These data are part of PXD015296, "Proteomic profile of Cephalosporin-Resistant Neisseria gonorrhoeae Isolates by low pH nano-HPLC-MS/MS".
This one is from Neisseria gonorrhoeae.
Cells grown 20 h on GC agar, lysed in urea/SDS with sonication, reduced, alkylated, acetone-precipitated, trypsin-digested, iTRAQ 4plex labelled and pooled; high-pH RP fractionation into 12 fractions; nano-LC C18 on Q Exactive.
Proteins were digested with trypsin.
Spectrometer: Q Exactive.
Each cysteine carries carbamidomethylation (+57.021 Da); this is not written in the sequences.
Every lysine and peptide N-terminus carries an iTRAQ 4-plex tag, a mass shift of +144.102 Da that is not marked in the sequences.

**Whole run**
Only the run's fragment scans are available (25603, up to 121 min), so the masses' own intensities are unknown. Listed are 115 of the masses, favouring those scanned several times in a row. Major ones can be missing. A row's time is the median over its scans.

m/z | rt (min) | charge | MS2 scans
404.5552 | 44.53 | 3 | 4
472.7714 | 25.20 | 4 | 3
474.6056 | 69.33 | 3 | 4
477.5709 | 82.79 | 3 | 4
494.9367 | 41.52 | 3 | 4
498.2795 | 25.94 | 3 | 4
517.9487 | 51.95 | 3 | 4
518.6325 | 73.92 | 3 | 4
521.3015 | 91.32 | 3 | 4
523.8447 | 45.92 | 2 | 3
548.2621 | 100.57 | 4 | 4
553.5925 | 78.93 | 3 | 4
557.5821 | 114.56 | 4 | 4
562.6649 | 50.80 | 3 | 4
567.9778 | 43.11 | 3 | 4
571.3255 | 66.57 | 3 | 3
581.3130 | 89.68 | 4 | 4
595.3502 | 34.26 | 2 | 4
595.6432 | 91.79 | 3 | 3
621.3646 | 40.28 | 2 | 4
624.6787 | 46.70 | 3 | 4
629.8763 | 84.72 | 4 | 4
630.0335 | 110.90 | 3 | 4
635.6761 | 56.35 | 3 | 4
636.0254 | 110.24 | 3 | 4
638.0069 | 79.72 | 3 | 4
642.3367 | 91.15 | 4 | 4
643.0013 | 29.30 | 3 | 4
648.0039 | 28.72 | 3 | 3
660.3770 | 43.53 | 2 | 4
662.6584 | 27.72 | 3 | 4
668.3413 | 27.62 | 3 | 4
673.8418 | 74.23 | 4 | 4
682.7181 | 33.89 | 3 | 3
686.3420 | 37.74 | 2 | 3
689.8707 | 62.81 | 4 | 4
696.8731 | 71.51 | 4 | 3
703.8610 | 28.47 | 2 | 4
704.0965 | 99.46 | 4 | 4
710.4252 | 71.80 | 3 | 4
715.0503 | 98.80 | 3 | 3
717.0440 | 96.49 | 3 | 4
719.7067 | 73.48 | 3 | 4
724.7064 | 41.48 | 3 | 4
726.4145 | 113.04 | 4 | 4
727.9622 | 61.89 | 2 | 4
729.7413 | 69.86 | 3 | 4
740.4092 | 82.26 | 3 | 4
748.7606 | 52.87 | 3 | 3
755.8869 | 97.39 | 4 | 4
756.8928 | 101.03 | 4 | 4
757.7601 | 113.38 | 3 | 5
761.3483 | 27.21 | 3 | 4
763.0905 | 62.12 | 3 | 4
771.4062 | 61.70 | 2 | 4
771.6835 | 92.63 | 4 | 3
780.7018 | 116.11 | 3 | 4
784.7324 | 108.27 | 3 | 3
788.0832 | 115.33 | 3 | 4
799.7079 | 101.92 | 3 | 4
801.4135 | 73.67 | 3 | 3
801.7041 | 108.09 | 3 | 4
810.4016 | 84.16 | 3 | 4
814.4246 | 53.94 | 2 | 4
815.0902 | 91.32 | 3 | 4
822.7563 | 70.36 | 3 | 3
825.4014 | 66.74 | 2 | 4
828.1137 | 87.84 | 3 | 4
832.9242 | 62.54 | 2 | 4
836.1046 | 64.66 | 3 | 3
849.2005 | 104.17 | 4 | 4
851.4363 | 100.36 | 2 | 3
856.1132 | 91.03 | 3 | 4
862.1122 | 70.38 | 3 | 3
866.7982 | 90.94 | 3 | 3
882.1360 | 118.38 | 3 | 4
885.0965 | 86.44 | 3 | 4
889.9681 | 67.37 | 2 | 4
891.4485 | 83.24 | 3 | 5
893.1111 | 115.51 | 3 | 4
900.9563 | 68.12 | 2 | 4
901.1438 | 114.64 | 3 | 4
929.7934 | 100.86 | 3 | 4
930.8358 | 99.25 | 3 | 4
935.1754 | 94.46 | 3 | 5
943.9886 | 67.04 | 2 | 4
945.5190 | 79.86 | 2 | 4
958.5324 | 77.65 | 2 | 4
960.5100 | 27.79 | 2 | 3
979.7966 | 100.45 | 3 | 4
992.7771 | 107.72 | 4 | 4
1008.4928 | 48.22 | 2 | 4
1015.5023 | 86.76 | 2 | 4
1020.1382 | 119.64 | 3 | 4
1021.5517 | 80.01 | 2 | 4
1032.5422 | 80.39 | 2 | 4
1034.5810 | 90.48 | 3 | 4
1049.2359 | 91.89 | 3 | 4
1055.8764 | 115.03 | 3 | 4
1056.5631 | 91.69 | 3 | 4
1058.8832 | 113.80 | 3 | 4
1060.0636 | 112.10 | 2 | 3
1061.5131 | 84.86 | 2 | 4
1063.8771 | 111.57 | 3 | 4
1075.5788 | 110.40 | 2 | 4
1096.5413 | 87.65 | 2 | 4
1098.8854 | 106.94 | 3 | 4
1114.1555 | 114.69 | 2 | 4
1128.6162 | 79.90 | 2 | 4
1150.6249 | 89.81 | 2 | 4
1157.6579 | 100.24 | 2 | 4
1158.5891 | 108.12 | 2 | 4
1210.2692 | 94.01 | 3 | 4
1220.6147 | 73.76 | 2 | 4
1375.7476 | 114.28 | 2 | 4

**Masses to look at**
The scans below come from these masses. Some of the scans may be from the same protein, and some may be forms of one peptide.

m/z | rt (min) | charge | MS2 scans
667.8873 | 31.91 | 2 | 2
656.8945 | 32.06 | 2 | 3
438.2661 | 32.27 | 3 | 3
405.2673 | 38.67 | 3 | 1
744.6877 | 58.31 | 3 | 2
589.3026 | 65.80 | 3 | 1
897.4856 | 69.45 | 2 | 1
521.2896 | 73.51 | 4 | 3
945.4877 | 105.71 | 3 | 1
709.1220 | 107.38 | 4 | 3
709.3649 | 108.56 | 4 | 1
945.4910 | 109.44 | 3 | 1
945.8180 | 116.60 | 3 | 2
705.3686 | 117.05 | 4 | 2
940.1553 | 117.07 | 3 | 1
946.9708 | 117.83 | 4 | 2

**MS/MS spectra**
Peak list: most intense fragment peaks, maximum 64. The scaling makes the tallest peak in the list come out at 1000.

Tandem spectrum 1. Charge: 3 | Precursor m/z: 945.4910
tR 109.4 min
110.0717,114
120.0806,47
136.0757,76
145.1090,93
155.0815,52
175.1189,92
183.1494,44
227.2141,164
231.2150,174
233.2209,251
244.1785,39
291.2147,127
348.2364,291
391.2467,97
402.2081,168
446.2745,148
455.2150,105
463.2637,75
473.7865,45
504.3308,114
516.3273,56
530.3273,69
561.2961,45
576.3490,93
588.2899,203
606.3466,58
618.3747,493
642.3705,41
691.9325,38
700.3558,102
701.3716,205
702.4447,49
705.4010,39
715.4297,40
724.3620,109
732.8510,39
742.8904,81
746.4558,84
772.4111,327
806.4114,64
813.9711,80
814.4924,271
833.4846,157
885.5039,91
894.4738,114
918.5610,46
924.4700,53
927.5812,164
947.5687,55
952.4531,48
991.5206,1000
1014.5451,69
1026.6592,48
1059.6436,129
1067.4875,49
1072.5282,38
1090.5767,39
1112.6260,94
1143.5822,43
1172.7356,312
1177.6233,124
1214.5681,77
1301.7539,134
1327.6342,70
Possible identities:
* AADWIALEEAM[Oxidation]ENGNILSGIIN[Deamidated]GK (99%)
Protein: 30S ribosomal protein S1 (E8M63_01495, A0AAX2TSM8)
Marked peaks: intact tag at 145.1090; y1 at 291.2147; y2 at 348.2364; b3 at 402.2081; y3 at 463.2637; y8++ at 473.7865; y9++ at 530.3273; y4 at 576.3490; b4 at 588.2899; b5 at 701.3716; y6 at 746.4558; b6 at 772.4111; y7 at 833.4846; b7 at 885.5039; b8 at 1014.5451; y9 at 1059.6436; b9 at 1143.5822

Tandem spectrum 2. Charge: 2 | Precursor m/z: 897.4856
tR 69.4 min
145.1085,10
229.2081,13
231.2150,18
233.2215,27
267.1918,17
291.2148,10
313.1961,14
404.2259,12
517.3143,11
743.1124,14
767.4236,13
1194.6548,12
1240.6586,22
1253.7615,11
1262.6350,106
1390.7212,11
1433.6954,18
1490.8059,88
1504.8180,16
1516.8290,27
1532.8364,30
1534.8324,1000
Possible identities: unidentified

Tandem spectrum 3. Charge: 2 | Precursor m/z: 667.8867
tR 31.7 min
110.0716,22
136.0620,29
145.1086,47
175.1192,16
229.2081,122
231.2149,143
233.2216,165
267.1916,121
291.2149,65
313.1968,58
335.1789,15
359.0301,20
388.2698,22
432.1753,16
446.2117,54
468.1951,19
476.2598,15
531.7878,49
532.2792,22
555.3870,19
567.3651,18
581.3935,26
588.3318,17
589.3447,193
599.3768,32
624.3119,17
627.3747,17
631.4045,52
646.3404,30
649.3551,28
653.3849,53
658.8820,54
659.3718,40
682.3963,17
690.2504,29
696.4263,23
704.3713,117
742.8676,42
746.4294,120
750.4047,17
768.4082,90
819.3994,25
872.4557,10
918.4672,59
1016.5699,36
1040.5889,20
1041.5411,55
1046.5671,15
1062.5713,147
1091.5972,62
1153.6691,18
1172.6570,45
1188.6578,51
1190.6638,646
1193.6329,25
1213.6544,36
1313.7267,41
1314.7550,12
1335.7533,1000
Possible identities:
* VKDDLYK with a sodium ion in place of a proton (+21.982 Da) (unlocalised) (40%)
* none of these (60%)
Protein: Putative arsenate reductase (arsC, P95354), if the peptide is right
Marked peaks: intact tag at 145.1086; y1 at 291.2149; y3 at 567.3651; b3 at 631.4045; prec-H2O++ at 658.8820; prec-NH3++ at 659.3718; y4 at 704.3713; b4-H2O at 750.4047; b4 at 768.4082; y5 at 819.3994; y6 at 1091.5972

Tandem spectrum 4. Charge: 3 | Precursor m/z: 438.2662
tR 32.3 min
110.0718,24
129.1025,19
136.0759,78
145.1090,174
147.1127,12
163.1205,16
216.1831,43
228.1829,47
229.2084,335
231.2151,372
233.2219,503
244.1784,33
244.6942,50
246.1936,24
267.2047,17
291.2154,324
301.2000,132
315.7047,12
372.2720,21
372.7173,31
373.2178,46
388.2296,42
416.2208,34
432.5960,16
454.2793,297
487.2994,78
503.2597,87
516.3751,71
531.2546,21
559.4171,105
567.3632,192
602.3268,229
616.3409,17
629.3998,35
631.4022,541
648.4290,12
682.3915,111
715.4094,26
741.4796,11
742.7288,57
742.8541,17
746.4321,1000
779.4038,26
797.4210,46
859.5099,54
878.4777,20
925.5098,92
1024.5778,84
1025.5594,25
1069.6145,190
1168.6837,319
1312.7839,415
Possible identities:
* VKDDLYK (99%)
Protein: Putative arsenate reductase (arsC, P95354)
Marked peaks: imm Y at 136.0759; intact tag at 145.1090; a1 at 216.1831; b1 at 244.1784; y1 at 291.2154; internal-KD at 388.2296; prec-NH3+++ at 432.5960; y2 at 454.2793; internal-KDD at 503.2597; b2 at 516.3751; y3 at 567.3632; internal-KDDL at 616.3409; b3 at 631.4022; y4 at 682.3915; b4 at 746.4321; y5-H2O at 779.4038; y5 at 797.4210; b5 at 859.5099; y6 at 1069.6145; prec at 1312.7839

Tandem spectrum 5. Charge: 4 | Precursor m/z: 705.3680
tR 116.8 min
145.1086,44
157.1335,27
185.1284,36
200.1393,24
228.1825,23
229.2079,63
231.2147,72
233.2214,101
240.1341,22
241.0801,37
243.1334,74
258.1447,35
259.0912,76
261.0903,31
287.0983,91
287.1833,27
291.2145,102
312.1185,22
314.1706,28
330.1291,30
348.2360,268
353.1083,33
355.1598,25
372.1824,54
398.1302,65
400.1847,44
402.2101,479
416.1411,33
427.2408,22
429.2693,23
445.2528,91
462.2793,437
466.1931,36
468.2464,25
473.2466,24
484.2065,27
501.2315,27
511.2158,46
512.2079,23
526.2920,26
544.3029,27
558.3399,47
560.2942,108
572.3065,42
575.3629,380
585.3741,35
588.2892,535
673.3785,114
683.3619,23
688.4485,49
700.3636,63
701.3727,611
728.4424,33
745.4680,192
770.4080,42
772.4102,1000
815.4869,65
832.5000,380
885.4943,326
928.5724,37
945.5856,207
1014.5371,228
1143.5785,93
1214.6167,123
Relative to scan 1, the neutral mass is about 16.01 Da lighter. Shared peaks include that scan's b4, b5, b6, b7, b8, b9, y1 and y2.
Possible identities:
* AADWIALEEAMEN[Deamidated]GNILSGIINGK (75%)
* AADWIALEEAMENGN[Deamidated]ILSGIINGK (10%)
Protein: 30S ribosomal protein S1 (E8M63_01495, A0AAX2TSM8)
Marked peaks for the first candidate: intact tag at 145.1086; internal-IA-CO at 157.1335; internal-IA at 185.1284; internal-LSG-H2O at 240.1341; internal-EE-H2O at 241.0801; internal-LE at 243.1334; internal-LSG at 258.1447; internal-EE at 259.0912; internal-ME at 261.0903; internal-N[Deamidated]GN at 287.0983; b2 at 287.1833; y1 at 291.2145; internal-EEA-H2O at 312.1185; internal-ALE at 314.1706; internal-EEA at 330.1291; y2 at 348.2360; internal-N[Deamidated]GNI at 400.1847; b3 at 402.2101; internal-EN[Deamidated]GN at 416.1411; y3-NH3 at 445.2528; y3 at 462.2793; y4-NH3 at 558.3399; a4 at 560.2942; y4 at 575.3629; b4 at 588.2892; a5 at 673.3785; b5-H2O at 683.3619; y5 at 688.4485; b5 at 701.3727; y6-NH3 at 728.4424; y6 at 745.4680; b6 at 772.4102; y7 at 832.5000; b7 at 885.4943; y8 at 945.5856; b8 at 1014.5371; b9 at 1143.5785; b10 at 1214.6167

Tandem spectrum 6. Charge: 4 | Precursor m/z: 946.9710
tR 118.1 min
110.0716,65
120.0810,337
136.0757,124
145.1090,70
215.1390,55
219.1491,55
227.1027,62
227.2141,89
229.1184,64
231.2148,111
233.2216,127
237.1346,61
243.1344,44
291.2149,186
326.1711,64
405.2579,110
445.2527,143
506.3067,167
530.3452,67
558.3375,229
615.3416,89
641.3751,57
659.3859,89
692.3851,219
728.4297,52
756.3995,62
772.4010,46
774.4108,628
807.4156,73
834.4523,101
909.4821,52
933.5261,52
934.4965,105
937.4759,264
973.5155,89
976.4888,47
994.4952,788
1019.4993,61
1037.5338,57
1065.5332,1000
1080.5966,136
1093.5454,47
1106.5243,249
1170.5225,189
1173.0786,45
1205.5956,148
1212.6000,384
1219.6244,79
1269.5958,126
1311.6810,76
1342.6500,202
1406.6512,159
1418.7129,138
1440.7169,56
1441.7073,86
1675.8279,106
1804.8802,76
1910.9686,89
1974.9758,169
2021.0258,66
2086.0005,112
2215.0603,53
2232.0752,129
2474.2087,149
Possible identities:
* VSNLTDYGAFVEIEQGIEGLVHVSEM[Oxidation]DWTNK (99%)
Protein: 30S ribosomal protein S1 (E8M63_01495, A0AAX2TSM8)
Marked peaks: imm H at 110.0716; imm F at 120.0810; imm Y at 136.0757; intact tag at 145.1090; internal-LT at 215.1390; internal-VE at 229.1184; internal-VH at 237.1346; internal-EI at 243.1344; y1 at 291.2149; y2 at 405.2579; b3 at 445.2527; y3 at 506.3067; a4 at 530.3452; b4 at 558.3375; b5-H2O at 641.3751; b5 at 659.3859; y4 at 692.3851; b6-H2O at 756.3995; b6 at 774.4108; y5 at 807.4156; a7 at 909.4821; b7 at 937.4759; b8-H2O at 976.4888; b8 at 994.4952; y7-CH4SO at 1019.4993; a9 at 1037.5338; b9 at 1065.5332; y8-CH4SO at 1106.5243; y8 at 1170.5225; y19++ at 1173.0786; y9-CH4SO at 1205.5956; b10 at 1212.6000; y9 at 1269.5958; b11 at 1311.6810; y10-CH4SO at 1342.6500; y10 at 1406.6512; b12 at 1440.7169; y13 at 1675.8279; y14 at 1804.8802; y16-CH4SO at 1910.9686; y16 at 1974.9758; y17-NH3 at 2086.0005; y18-NH3 at 2215.0603; y18 at 2232.0752; y20 at 2474.2087

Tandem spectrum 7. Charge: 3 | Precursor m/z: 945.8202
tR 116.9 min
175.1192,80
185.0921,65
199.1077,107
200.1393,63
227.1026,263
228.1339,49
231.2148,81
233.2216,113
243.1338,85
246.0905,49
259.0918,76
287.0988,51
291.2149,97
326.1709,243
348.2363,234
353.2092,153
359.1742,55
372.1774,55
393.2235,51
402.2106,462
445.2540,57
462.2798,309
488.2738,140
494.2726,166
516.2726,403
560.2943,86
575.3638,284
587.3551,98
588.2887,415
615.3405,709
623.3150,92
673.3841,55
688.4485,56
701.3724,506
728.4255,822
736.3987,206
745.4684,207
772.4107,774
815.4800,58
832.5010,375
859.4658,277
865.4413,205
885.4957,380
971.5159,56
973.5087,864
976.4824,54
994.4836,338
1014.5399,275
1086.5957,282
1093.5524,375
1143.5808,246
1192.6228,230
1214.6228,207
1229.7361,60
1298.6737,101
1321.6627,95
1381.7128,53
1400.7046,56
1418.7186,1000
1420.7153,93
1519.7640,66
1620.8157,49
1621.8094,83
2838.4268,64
Possible identities:
* AADWIALEEAM[Oxidation]EN[Deamidated]GNILSGIINGK as its M+1 isotope (85%)
* none of these (15%)
Protein: 30S ribosomal protein S1 (E8M63_01495, A0AAX2TSM8)
Marked peaks: internal-N[Deamidated]GN at 287.0988; y1 at 291.2149; y2 at 348.2363; internal-LEE at 372.1774; b3 at 402.2106; y3-NH3 at 445.2540; y3 at 462.2798; a4 at 560.2943; y4 at 575.3638; b4 at 588.2887; a5 at 673.3841; y5 at 688.4485; b5 at 701.3724; y6 at 745.4684; b6 at 772.4107; y7-NH3 at 815.4800; y7 at 832.5010; b7 at 885.4957; b8 at 1014.5399; b9 at 1143.5808; b10 at 1214.6228; y11 at 1229.7361

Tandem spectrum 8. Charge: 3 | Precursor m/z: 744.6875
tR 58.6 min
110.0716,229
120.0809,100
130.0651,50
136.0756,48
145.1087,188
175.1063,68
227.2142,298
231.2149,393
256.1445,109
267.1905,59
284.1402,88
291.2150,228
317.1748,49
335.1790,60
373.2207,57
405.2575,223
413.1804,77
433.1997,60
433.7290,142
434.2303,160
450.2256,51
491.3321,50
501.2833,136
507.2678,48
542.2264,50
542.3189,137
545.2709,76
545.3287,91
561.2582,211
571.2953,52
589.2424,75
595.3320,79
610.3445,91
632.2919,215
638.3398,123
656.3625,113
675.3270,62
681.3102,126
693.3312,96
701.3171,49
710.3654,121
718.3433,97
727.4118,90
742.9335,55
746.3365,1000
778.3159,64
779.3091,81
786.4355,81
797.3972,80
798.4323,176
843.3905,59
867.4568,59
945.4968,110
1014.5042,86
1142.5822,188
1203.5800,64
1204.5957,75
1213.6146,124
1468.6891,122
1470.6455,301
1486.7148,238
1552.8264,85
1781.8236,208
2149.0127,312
Possible identities:
* QCQANPWEEFAANHNK (99%)
Protein: 30S ribosomal protein S1 (E8M63_01495, A0AAX2TSM8)
Marked peaks: imm H at 110.0716; imm F at 120.0809; intact tag at 145.1087; internal-PW-CO at 256.1445; internal-PW at 284.1402; y1 at 291.2150; y2 at 405.2575; internal-PWE at 413.1804; b2 at 433.1997; internal-PWEE at 542.2264; y3 at 542.3189; b3 at 561.2582; b4 at 632.2919; y4 at 656.3625; y5-NH3 at 710.3654; a5 at 718.3433; b5 at 746.3365; y6 at 798.4323; b6 at 843.3905; y7 at 945.4968; y9 at 1203.5800; y11-H2O at 1468.6891; y11 at 1486.7148; y14-H2O at 1781.8236

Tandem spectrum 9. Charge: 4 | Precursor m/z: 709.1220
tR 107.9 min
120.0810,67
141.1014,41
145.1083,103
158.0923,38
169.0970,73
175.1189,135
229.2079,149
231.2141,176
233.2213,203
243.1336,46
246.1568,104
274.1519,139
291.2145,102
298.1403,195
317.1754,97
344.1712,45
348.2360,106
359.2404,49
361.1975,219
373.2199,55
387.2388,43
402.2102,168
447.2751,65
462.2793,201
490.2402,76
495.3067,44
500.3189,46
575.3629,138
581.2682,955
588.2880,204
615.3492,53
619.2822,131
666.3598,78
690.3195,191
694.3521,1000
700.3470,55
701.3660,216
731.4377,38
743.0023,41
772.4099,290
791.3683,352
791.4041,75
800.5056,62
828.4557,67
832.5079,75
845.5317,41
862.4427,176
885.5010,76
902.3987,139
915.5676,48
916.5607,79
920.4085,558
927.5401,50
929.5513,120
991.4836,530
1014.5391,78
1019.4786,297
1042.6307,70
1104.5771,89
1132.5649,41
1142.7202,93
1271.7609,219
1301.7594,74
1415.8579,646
Against scan 1, this peptide measures about 0.99 Da lighter. Shared peaks include that scan's b3, b4, b6, b7, b8, y1 and y2. Shifted by that mass: that scan's y3 to 462.2793, y4 to 575.3629, y7 to 832.5079.
Possible identities:
* AADWIALEEAM[Oxidation]ENGNILSGIINGK (90%)
Protein: 30S ribosomal protein S1 (E8M63_01495, A0AAX2TSM8)
Marked peaks: intact tag at 145.1083; y1 at 291.2145; y2 at 348.2360; b3 at 402.2102; y3 at 462.2793; y4 at 575.3629; b4 at 588.2880; b6 at 772.4099; y7 at 832.5079; b7 at 885.5010; b8 at 1014.5391

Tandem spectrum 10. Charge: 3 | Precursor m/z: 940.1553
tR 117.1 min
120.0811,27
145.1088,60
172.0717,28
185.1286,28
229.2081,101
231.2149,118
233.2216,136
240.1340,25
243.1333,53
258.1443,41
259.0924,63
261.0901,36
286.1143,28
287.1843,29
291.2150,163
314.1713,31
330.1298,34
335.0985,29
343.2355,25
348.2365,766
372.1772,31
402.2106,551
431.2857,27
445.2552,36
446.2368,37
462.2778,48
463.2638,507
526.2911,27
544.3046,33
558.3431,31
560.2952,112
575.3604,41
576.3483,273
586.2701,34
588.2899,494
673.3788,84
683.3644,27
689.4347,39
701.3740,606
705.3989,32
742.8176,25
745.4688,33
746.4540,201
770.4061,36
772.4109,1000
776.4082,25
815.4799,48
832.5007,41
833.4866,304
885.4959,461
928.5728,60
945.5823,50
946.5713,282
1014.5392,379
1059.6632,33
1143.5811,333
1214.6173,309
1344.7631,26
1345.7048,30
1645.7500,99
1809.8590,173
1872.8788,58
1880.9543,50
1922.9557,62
Compared with scan 1, the neutral mass is about 16.01 Da lighter. Recurring here: scan 1's b9, y1, y2, y3, y4, y6, y7 and y9.
Possible identities:
* AADWIALEEAMENGNILSGIIN[Deamidated]GK (99%)
Protein: 30S ribosomal protein S1 (E8M63_01495, A0AAX2TSM8)
Marked peaks: intact tag at 145.1088; internal-NG at 172.0717; internal-IA at 185.1286; internal-LSG-H2O at 240.1340; internal-LE at 243.1333; internal-LSG at 258.1443; internal-EE at 259.0924; internal-ME at 261.0901; internal-NGN at 286.1143; b2 at 287.1843; y1 at 291.2150; internal-ALE at 314.1713; internal-EEA at 330.1298; y2 at 348.2365; internal-LEE at 372.1772; b3 at 402.2106; y3-H2O at 445.2552; y3-NH3 at 446.2368; y3 at 463.2638; a4 at 560.2952; y4 at 576.3483; b4 at 588.2899; a5 at 673.3788; b5-H2O at 683.3644; y5 at 689.4347; b5 at 701.3740; y6 at 746.4540; b6 at 772.4109; y7-H2O at 815.4799; y7 at 833.4866; b7 at 885.4959; y8 at 946.5713; b8 at 1014.5392; y9 at 1059.6632; b9 at 1143.5811; b10 at 1214.6173; y12 at 1344.7631; b16 at 1872.8788

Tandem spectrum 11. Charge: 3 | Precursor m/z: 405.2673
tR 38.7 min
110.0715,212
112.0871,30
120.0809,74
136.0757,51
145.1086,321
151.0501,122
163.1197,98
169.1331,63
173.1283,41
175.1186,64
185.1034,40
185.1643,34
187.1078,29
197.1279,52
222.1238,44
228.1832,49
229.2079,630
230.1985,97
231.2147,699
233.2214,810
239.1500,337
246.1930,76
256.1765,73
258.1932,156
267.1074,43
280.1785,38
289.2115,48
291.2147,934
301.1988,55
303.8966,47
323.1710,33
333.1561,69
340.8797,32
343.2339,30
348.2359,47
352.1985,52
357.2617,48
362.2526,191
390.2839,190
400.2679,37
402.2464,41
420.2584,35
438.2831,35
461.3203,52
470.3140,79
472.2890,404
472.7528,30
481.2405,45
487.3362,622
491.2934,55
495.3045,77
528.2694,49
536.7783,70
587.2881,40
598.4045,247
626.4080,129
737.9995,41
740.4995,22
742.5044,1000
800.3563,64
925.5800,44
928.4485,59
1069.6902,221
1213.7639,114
Possible identities:
* LVDVRPVK (99%)
Protein: 30S ribosomal protein S1 (E8M63_01495, A0AAX2TSM8)
Marked peaks: imm R-NH3 at 112.0871; intact tag at 145.1086; a1 at 230.1985; b1 at 258.1932; y1 at 291.2147; b2 at 357.2617; y2 at 390.2839; y3-NH3 at 470.3140; b3 at 472.2890; y3 at 487.3362; y4-NH3 at 626.4080; y5 at 742.5044

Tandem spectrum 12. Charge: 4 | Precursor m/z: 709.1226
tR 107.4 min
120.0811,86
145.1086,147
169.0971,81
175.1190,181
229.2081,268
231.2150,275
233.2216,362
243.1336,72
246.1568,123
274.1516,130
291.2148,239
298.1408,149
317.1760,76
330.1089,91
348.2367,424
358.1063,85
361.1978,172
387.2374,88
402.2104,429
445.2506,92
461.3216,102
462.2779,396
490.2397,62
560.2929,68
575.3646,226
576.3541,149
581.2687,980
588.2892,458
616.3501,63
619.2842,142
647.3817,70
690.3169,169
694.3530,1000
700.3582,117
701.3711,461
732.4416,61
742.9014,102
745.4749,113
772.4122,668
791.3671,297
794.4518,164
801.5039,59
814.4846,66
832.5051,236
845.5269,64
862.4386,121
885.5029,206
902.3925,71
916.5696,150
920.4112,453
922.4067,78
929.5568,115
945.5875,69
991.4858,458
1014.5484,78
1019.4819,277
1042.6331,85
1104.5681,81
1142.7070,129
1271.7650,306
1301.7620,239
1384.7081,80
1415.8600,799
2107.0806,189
Same precursor as scan 9. Recurring here: scan 9's b6, b7, b8, y1, y2, y3, y4 and y7.
Possible identities:
* AADWIALEEAM[Oxidation]ENGNILSGIINGK (99%)
Protein: 30S ribosomal protein S1 (E8M63_01495, A0AAX2TSM8)
Marked peaks: intact tag at 145.1086; y1 at 291.2148; y2 at 348.2367; b3 at 402.2104; y3-NH3 at 445.2506; y3 at 462.2779; a4 at 560.2929; y4 at 575.3646; b4 at 588.2892; b5 at 701.3711; y6 at 745.4749; b6 at 772.4122; y7-H2O at 814.4846; y7 at 832.5051; b7 at 885.5029; y8 at 945.5875; b8 at 1014.5484

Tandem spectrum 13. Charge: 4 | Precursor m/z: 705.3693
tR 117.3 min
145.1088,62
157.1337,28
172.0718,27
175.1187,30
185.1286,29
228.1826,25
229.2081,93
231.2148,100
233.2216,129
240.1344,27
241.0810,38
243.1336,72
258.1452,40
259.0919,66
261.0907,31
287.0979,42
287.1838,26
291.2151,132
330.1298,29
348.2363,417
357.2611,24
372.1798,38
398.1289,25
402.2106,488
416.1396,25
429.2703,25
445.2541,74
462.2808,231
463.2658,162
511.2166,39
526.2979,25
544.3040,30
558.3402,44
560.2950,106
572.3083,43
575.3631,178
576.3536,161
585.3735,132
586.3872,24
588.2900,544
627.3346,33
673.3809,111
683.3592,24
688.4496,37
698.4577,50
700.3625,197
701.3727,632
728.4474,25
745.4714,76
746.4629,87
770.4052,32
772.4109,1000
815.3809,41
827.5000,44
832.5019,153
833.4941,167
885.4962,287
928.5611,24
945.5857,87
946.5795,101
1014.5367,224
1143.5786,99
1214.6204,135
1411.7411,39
Same neutral mass as scan 10, in a different charge state and at about the same time. A modification may sit on another residue here, which would move the fragments between the two sites. Recurring here: that scan's b5, b6, b7, b8, b9, b10, y1 and y2.
Possible identities:
* AADWIALEEAMEN[Deamidated]GNILSGIINGK (75%)
* AADWIALEEAMENGN[Deamidated]ILSGIINGK (10%)
* none of these (15%)
Protein: 30S ribosomal protein S1 (E8M63_01495, A0AAX2TSM8)
Marked peaks for the first candidate: intact tag at 145.1088; internal-IA-CO at 157.1337; internal-GN at 172.0718; internal-IA at 185.1286; internal-LSG-H2O at 240.1344; internal-EE-H2O at 241.0810; internal-LE at 243.1336; internal-LSG at 258.1452; internal-EE at 259.0919; internal-ME at 261.0907; internal-N[Deamidated]GN at 287.0979; b2 at 287.1838; y1 at 291.2151; internal-EEA at 330.1298; y2 at 348.2363; internal-LEE at 372.1798; b3 at 402.2106; internal-EN[Deamidated]GN at 416.1396; y3-NH3 at 445.2541; y3 at 462.2808; y4-NH3 at 558.3402; a4 at 560.2950; y4 at 575.3631; b4 at 588.2900; a5 at 673.3809; b5-H2O at 683.3592; y5 at 688.4496; b5 at 701.3727; y6-NH3 at 728.4474; y6 at 745.4714; b6 at 772.4109; y7 at 832.5019; b7 at 885.4962; y8-NH3 at 928.5611; y8 at 945.5857; b8 at 1014.5367; b9 at 1143.5786; b10 at 1214.6204

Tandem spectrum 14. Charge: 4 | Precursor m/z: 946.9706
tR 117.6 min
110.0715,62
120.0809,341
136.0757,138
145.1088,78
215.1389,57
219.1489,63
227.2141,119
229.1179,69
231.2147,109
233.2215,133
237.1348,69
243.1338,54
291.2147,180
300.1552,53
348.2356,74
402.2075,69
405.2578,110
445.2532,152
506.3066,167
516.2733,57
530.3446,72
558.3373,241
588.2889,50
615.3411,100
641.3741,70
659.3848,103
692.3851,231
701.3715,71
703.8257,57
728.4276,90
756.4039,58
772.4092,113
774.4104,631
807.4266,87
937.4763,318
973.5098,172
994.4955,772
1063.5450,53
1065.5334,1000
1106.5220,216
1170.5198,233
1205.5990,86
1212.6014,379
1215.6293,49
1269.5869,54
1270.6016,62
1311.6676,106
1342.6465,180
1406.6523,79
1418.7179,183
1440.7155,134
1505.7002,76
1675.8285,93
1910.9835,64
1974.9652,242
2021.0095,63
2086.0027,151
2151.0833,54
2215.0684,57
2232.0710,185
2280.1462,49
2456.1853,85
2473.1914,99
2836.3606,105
Same precursor as scan 6. Recurring here: scan 6's y3, y4, y8, y9, y10, y13, y16 and y18.
Possible identities:
* VSNLTDYGAFVEIEQGIEGLVHVSEM[Oxidation]DWTNK (99%)
Protein: 30S ribosomal protein S1 (E8M63_01495, A0AAX2TSM8)
Marked peaks: imm H at 110.0715; imm F at 120.0809; imm Y at 136.0757; intact tag at 145.1088; internal-LT at 215.1389; internal-VE at 229.1179; internal-VH at 237.1348; internal-EI at 243.1338; y1 at 291.2147; internal-GIE at 300.1552; y2 at 405.2578; b3 at 445.2532; y3 at 506.3066; a4 at 530.3446; b4 at 558.3373; b5-H2O at 641.3741; b5 at 659.3848; y4 at 692.3851; y10++ at 703.8257; b6-H2O at 756.4039; b6 at 774.4104; b7 at 937.4763; b8 at 994.4955; b9 at 1065.5334; y8-CH4SO at 1106.5220; y8 at 1170.5198; y9-CH4SO at 1205.5990; b10 at 1212.6014; y9 at 1269.5869; b11 at 1311.6676; y10-CH4SO at 1342.6465; y10 at 1406.6523; b12 at 1440.7155; y13 at 1675.8285; y16-CH4SO at 1910.9835; y16 at 1974.9652; y17-NH3 at 2086.0027; y18-NH3 at 2215.0684; y18 at 2232.0710; b20 at 2280.1462; y20-H2O at 2456.1853

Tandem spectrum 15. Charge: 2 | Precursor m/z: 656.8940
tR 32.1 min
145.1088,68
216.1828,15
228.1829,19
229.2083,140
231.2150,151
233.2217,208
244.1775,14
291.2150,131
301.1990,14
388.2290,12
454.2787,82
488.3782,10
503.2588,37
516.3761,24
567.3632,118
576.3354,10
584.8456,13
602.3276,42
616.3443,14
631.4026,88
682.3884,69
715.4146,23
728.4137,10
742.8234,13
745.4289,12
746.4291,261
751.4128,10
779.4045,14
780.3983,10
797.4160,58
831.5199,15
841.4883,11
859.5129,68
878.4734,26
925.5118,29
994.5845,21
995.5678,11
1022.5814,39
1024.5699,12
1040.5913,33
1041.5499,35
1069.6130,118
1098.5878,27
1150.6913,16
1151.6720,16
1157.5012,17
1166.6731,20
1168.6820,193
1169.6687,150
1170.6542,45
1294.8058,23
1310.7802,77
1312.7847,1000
Same neutral mass as scan 4, at another charge and at about the same time. The peaks in common include that scan's b4, b5, y1, y2, y3, y4, y5 and y6.
Possible identities:
* VKDDLYK (99%)
Protein: Putative arsenate reductase (arsC, P95354)
Marked peaks: intact tag at 145.1088; a1 at 216.1828; b1 at 244.1775; y1 at 291.2150; y2 at 454.2787; a2 at 488.3782; internal-KDD at 503.2588; b2 at 516.3761; y3 at 567.3632; internal-KDDL at 616.3443; b3 at 631.4026; y4 at 682.3884; b4-H2O at 728.4137; b4 at 746.4291; y5-H2O at 779.4045; y5 at 797.4160; a5 at 831.5199; b5 at 859.5129; a6 at 994.5845; b6 at 1022.5814; y6 at 1069.6130; prec at 1312.7847

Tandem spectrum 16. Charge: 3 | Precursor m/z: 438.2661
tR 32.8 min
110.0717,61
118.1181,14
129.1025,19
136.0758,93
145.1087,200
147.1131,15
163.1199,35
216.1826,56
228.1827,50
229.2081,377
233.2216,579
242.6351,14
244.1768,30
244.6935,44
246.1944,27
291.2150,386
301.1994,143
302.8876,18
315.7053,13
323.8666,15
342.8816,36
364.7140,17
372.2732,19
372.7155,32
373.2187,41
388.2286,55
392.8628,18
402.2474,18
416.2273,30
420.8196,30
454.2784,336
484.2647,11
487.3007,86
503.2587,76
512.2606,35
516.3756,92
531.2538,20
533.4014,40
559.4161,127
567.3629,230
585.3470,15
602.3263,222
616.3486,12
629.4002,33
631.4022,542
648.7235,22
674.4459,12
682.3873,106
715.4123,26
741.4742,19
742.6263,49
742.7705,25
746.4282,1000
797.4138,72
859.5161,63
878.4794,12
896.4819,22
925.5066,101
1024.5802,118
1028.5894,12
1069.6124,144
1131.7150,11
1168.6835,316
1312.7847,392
Same precursor as scan 4. Recurring here: scan 4's b4, b5, y1, y2, y3, y4, y5 and y6.
Possible identities:
* VKDDLYK (99%)
Protein: Putative arsenate reductase (arsC, P95354)
Marked peaks: imm Y at 136.0758; intact tag at 145.1087; a1 at 216.1826; b1 at 244.1768; y1 at 291.2150; b4-H2O++ at 364.7140; internal-KD at 388.2286; y2 at 454.2784; internal-KDD at 503.2587; b2 at 516.3756; y3 at 567.3629; b3 at 631.4022; y4 at 682.3873; b4 at 746.4282; y5 at 797.4138; b5 at 859.5161; y6 at 1069.6124; prec at 1312.7847

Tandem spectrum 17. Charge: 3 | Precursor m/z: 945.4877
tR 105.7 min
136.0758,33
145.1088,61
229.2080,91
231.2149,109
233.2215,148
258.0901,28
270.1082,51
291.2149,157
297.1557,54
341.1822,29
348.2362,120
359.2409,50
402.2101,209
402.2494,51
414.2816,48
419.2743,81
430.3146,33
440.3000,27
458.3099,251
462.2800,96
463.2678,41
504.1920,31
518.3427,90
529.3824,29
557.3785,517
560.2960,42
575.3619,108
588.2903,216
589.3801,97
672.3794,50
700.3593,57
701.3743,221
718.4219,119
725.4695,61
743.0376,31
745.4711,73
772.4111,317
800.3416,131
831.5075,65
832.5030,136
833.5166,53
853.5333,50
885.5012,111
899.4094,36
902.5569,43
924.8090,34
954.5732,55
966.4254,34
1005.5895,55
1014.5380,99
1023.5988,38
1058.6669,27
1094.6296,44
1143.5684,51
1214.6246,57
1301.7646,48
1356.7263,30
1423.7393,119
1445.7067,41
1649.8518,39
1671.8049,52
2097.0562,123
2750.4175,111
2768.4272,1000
Same precursor as scan 1, but 4 min earlier. A modification may sit on another residue here, which would move the fragments between the two sites. The peaks in common include that scan's b3, b4, b5, b6, b7, b8, y1 and y2.
Possible identities:
* AADWIALEEAM[Oxidation]EN[Deamidated]GNILSGIINGK (70%)
* AADWIALEEAM[Oxidation]ENGN[Deamidated]ILSGIINGK (15%)
Protein: 30S ribosomal protein S1 (E8M63_01495, A0AAX2TSM8)
Marked peaks for the first candidate: intact tag at 145.1088; y1 at 291.2149; y2 at 348.2362; b3 at 402.2101; y3 at 462.2800; a4 at 560.2960; y4 at 575.3619; b4 at 588.2903; b5 at 701.3743; y6 at 745.4711; b6 at 772.4111; y7 at 832.5030; b7 at 885.5012; b8 at 1014.5380; y9 at 1058.6669; b10 at 1214.6246

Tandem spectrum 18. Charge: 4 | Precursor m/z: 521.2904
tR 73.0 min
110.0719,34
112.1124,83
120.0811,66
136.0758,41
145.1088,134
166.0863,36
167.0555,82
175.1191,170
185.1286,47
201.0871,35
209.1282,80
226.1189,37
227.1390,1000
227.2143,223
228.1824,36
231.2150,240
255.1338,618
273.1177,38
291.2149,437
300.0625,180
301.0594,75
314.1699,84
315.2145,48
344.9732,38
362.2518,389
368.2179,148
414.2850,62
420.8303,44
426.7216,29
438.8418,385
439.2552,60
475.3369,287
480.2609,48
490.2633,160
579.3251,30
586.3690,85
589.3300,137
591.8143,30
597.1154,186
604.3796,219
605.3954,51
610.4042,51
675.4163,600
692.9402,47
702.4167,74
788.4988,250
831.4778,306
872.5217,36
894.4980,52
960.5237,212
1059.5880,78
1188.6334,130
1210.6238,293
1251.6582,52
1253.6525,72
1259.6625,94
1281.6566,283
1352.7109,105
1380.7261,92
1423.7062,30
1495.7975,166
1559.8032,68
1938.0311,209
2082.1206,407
Possible identities: no peptide assigned

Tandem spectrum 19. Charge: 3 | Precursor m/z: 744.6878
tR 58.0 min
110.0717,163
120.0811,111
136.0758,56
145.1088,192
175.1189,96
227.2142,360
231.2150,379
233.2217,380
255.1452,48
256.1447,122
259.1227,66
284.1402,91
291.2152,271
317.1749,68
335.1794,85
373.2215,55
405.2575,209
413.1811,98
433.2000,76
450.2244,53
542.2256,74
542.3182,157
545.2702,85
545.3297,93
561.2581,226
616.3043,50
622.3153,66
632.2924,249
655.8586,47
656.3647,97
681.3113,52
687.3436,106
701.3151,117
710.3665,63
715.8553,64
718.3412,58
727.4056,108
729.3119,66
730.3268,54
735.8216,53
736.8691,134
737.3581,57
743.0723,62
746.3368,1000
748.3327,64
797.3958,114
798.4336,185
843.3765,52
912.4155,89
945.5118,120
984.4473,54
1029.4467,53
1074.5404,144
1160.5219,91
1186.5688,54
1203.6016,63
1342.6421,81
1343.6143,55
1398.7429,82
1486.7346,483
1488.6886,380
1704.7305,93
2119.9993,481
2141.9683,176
Same precursor as scan 8. Recurring here: that scan's y1, y2, y3, y4, y6, y7, y9 and y11.
Possible identities:
* QCQANPWEEFAANHNK (99%)
Protein: 30S ribosomal protein S1 (E8M63_01495, A0AAX2TSM8)
Marked peaks: imm H at 110.0717; imm F at 120.0811; intact tag at 145.1088; internal-PW-CO at 256.1447; internal-PW at 284.1402; y1 at 291.2152; y2 at 405.2575; internal-PWE at 413.1811; b2 at 433.2000; internal-PWEE at 542.2256; y3 at 542.3182; b3 at 561.2581; b4 at 632.2924; y4 at 656.3647; y5-NH3 at 710.3665; a5 at 718.3412; y5 at 727.4056; b5-NH3 at 729.3119; b5 at 746.3368; y6 at 798.4336; b6 at 843.3765; y7 at 945.5118; y8 at 1074.5404; y9-NH3 at 1186.5688; y9 at 1203.6016; y11 at 1486.7346

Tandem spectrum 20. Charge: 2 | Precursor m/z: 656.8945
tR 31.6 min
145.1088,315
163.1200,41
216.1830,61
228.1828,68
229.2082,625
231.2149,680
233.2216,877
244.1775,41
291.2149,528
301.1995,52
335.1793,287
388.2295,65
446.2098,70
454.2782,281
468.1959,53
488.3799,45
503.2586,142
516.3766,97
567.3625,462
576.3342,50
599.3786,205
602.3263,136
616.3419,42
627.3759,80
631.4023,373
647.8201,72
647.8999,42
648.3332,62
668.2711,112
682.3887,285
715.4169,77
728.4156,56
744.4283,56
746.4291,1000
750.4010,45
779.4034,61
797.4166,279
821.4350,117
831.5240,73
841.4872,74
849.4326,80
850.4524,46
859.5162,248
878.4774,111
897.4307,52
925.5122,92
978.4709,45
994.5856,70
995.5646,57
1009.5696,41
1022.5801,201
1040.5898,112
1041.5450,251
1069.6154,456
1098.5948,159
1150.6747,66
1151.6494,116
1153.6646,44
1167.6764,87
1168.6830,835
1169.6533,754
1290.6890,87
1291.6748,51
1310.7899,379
The same precursor as scan 15. The peaks in common include that scan's b5, b6, y1, y2, y3, y4, y5 and y6.
Possible identities:
* VKDDLYK (99%)
Protein: Putative arsenate reductase (arsC, P95354)
Marked peaks: intact tag at 145.1088; a1 at 216.1830; b1 at 244.1775; y1 at 291.2149; y2 at 454.2782; a2 at 488.3799; internal-KDD at 503.2586; b2 at 516.3766; y3 at 567.3625; internal-KDDL at 616.3419; b3 at 631.4023; y4 at 682.3887; b4-H2O at 728.4156; b4 at 746.4291; y5-H2O at 779.4034; y5 at 797.4166; a5 at 831.5240; b5 at 859.5162; a6 at 994.5856; b6 at 1022.5801; y6 at 1069.6154

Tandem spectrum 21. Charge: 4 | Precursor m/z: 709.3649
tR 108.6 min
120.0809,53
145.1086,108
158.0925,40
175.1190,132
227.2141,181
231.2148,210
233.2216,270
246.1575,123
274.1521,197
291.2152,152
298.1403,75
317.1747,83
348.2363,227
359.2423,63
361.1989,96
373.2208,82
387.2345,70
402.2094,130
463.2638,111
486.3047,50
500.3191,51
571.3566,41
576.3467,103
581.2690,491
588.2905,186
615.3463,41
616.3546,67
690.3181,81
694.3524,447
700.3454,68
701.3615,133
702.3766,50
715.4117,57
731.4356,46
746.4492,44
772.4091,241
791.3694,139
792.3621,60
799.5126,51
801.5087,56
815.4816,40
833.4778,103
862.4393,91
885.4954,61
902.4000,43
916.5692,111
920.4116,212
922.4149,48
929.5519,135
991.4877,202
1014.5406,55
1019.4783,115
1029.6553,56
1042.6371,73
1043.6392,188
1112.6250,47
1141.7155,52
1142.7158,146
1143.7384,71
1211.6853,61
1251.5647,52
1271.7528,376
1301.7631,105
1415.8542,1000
The same neutral mass as scan 1, at another charge. The peaks in common include scan 1's b7, b8, y1, y2, y3, y4, y6 and y7.
Possible identities:
* AADWIALEEAM[Oxidation]ENGNILSGIIN[Deamidated]GK (99%)
Protein: 30S ribosomal protein S1 (E8M63_01495, A0AAX2TSM8)
Marked peaks: intact tag at 145.1086; y1 at 291.2152; y2 at 348.2363; b3 at 402.2094; y3 at 463.2638; y4 at 576.3467; b4 at 588.2905; y6 at 746.4492; b6 at 772.4091; y7-H2O at 815.4816; y7 at 833.4778; b7 at 885.4954; y8-NH3 at 929.5519; b8 at 1014.5406; y9-NH3 at 1042.6371

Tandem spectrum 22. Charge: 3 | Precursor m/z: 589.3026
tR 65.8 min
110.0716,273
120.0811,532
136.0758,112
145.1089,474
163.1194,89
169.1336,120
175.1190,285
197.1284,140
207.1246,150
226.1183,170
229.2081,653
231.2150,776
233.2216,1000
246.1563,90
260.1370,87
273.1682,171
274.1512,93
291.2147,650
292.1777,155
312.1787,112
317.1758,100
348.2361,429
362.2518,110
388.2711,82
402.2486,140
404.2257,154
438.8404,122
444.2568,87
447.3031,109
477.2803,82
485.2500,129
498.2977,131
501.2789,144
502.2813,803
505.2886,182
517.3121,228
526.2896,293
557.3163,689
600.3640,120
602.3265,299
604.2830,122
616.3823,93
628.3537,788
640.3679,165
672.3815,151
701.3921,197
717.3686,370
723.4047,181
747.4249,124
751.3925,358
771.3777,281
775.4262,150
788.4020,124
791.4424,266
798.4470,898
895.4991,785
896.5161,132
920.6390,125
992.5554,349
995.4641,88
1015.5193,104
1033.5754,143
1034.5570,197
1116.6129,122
Possible identities:
* FPHPQLMPGDPVMR (99%)
Protein: RegF (regF, O33374)
Marked peaks: imm H at 110.0716; imm F at 120.0811; intact tag at 145.1089; y1 at 175.1190; b1 at 292.1777; b4++ at 312.1787; y4-NH3 at 485.2500; a3 at 498.2977; y4 at 502.2813; b3 at 526.2896; a5 at 723.4047; b5 at 751.3925; y7 at 771.3777; y9 at 1015.5193
Apparently also in the isolation window: DLAGFSADELYEHR/3 at m/z 589.62, with b3 at 444.2568; b4 at 501.2789; y4 at 604.2830; y5 at 717.3686

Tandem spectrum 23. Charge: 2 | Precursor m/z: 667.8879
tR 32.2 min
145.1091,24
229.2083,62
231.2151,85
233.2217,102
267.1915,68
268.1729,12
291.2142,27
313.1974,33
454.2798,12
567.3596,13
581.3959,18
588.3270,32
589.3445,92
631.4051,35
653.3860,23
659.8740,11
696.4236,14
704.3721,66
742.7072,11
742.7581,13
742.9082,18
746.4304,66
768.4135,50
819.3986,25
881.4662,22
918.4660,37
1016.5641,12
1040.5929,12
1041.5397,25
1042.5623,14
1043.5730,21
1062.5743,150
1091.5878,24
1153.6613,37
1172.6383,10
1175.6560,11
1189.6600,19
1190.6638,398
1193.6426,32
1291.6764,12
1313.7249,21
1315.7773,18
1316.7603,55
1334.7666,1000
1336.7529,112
Possible identities:
* VKDDLYK with a sodium ion in place of a proton (+21.982 Da) (unlocalised) (40%)
* none of these (60%)
Protein: Putative arsenate reductase (arsC, P95354), if the peptide is right
Marked peaks: intact tag at 145.1091; y1 at 291.2142; y2 at 454.2798; y3 at 567.3596; b3 at 631.4051; y4 at 704.3721; b4 at 768.4135; y5 at 819.3986; y6 at 1091.5878; prec at 1334.7666

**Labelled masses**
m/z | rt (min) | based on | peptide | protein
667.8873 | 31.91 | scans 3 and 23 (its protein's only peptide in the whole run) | VKDDLYK and a sodium ion in place of a proton (+21.982 Da), position not fixed by the fragments (only a guess) | arsC, if the peptide is right (rests on one peptide)
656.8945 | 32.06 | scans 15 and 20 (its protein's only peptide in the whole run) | VKDDLYK | arsC (rests on one peptide)
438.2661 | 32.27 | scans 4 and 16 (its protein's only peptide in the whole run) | VKDDLYK | arsC (rests on one peptide)
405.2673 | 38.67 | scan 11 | LVDVRPVK | 30S ribosomal protein S1 (A0AAX2TSM8)
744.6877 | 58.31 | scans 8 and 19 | QCQANPWEEFAANHNK | 30S ribosomal protein S1 (A0AAX2TSM8)
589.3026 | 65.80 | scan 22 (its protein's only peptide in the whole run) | FPHPQLMPGDPVMR | regF (rests on one peptide)
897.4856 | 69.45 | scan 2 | not assigned | -
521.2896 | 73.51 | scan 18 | not assigned | -
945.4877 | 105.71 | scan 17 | AADWIALEEAM[Oxidation]EN[Deamidated]GNILSGIINGK (uncertain) | 30S ribosomal protein S1 (A0AAX2TSM8)
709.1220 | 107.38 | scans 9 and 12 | AADWIALEEAM[Oxidation]ENGNILSGIINGK | 30S ribosomal protein S1 (A0AAX2TSM8)
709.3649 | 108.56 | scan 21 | AADWIALEEAM[Oxidation]ENGNILSGIIN[Deamidated]GK | 30S ribosomal protein S1 (A0AAX2TSM8)
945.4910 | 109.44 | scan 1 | AADWIALEEAM[Oxidation]ENGNILSGIIN[Deamidated]GK | 30S ribosomal protein S1 (A0AAX2TSM8)
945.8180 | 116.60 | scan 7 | AADWIALEEAM[Oxidation]EN[Deamidated]GNILSGIINGK as its M+1 isotope | 30S ribosomal protein S1 (A0AAX2TSM8)
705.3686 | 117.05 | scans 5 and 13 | AADWIALEEAMEN[Deamidated]GNILSGIINGK (uncertain) | 30S ribosomal protein S1 (A0AAX2TSM8)
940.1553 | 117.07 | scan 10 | AADWIALEEAMENGNILSGIIN[Deamidated]GK | 30S ribosomal protein S1 (A0AAX2TSM8)
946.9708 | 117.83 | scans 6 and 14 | VSNLTDYGAFVEIEQGIEGLVHVSEM[Oxidation]DWTNK | 30S ribosomal protein S1 (A0AAX2TSM8)

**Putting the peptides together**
- Scans 1, 5, 6, 7, 8, 9, 10, 11, 12, 13, 14, 17, 19 and 21: 4 peptides of 30S ribosomal protein S1 (E8M63_01495, A0AAX2TSM8). These scans cover residues 93-116, 136-143, 285-315 and 349-364 of its 564 residues.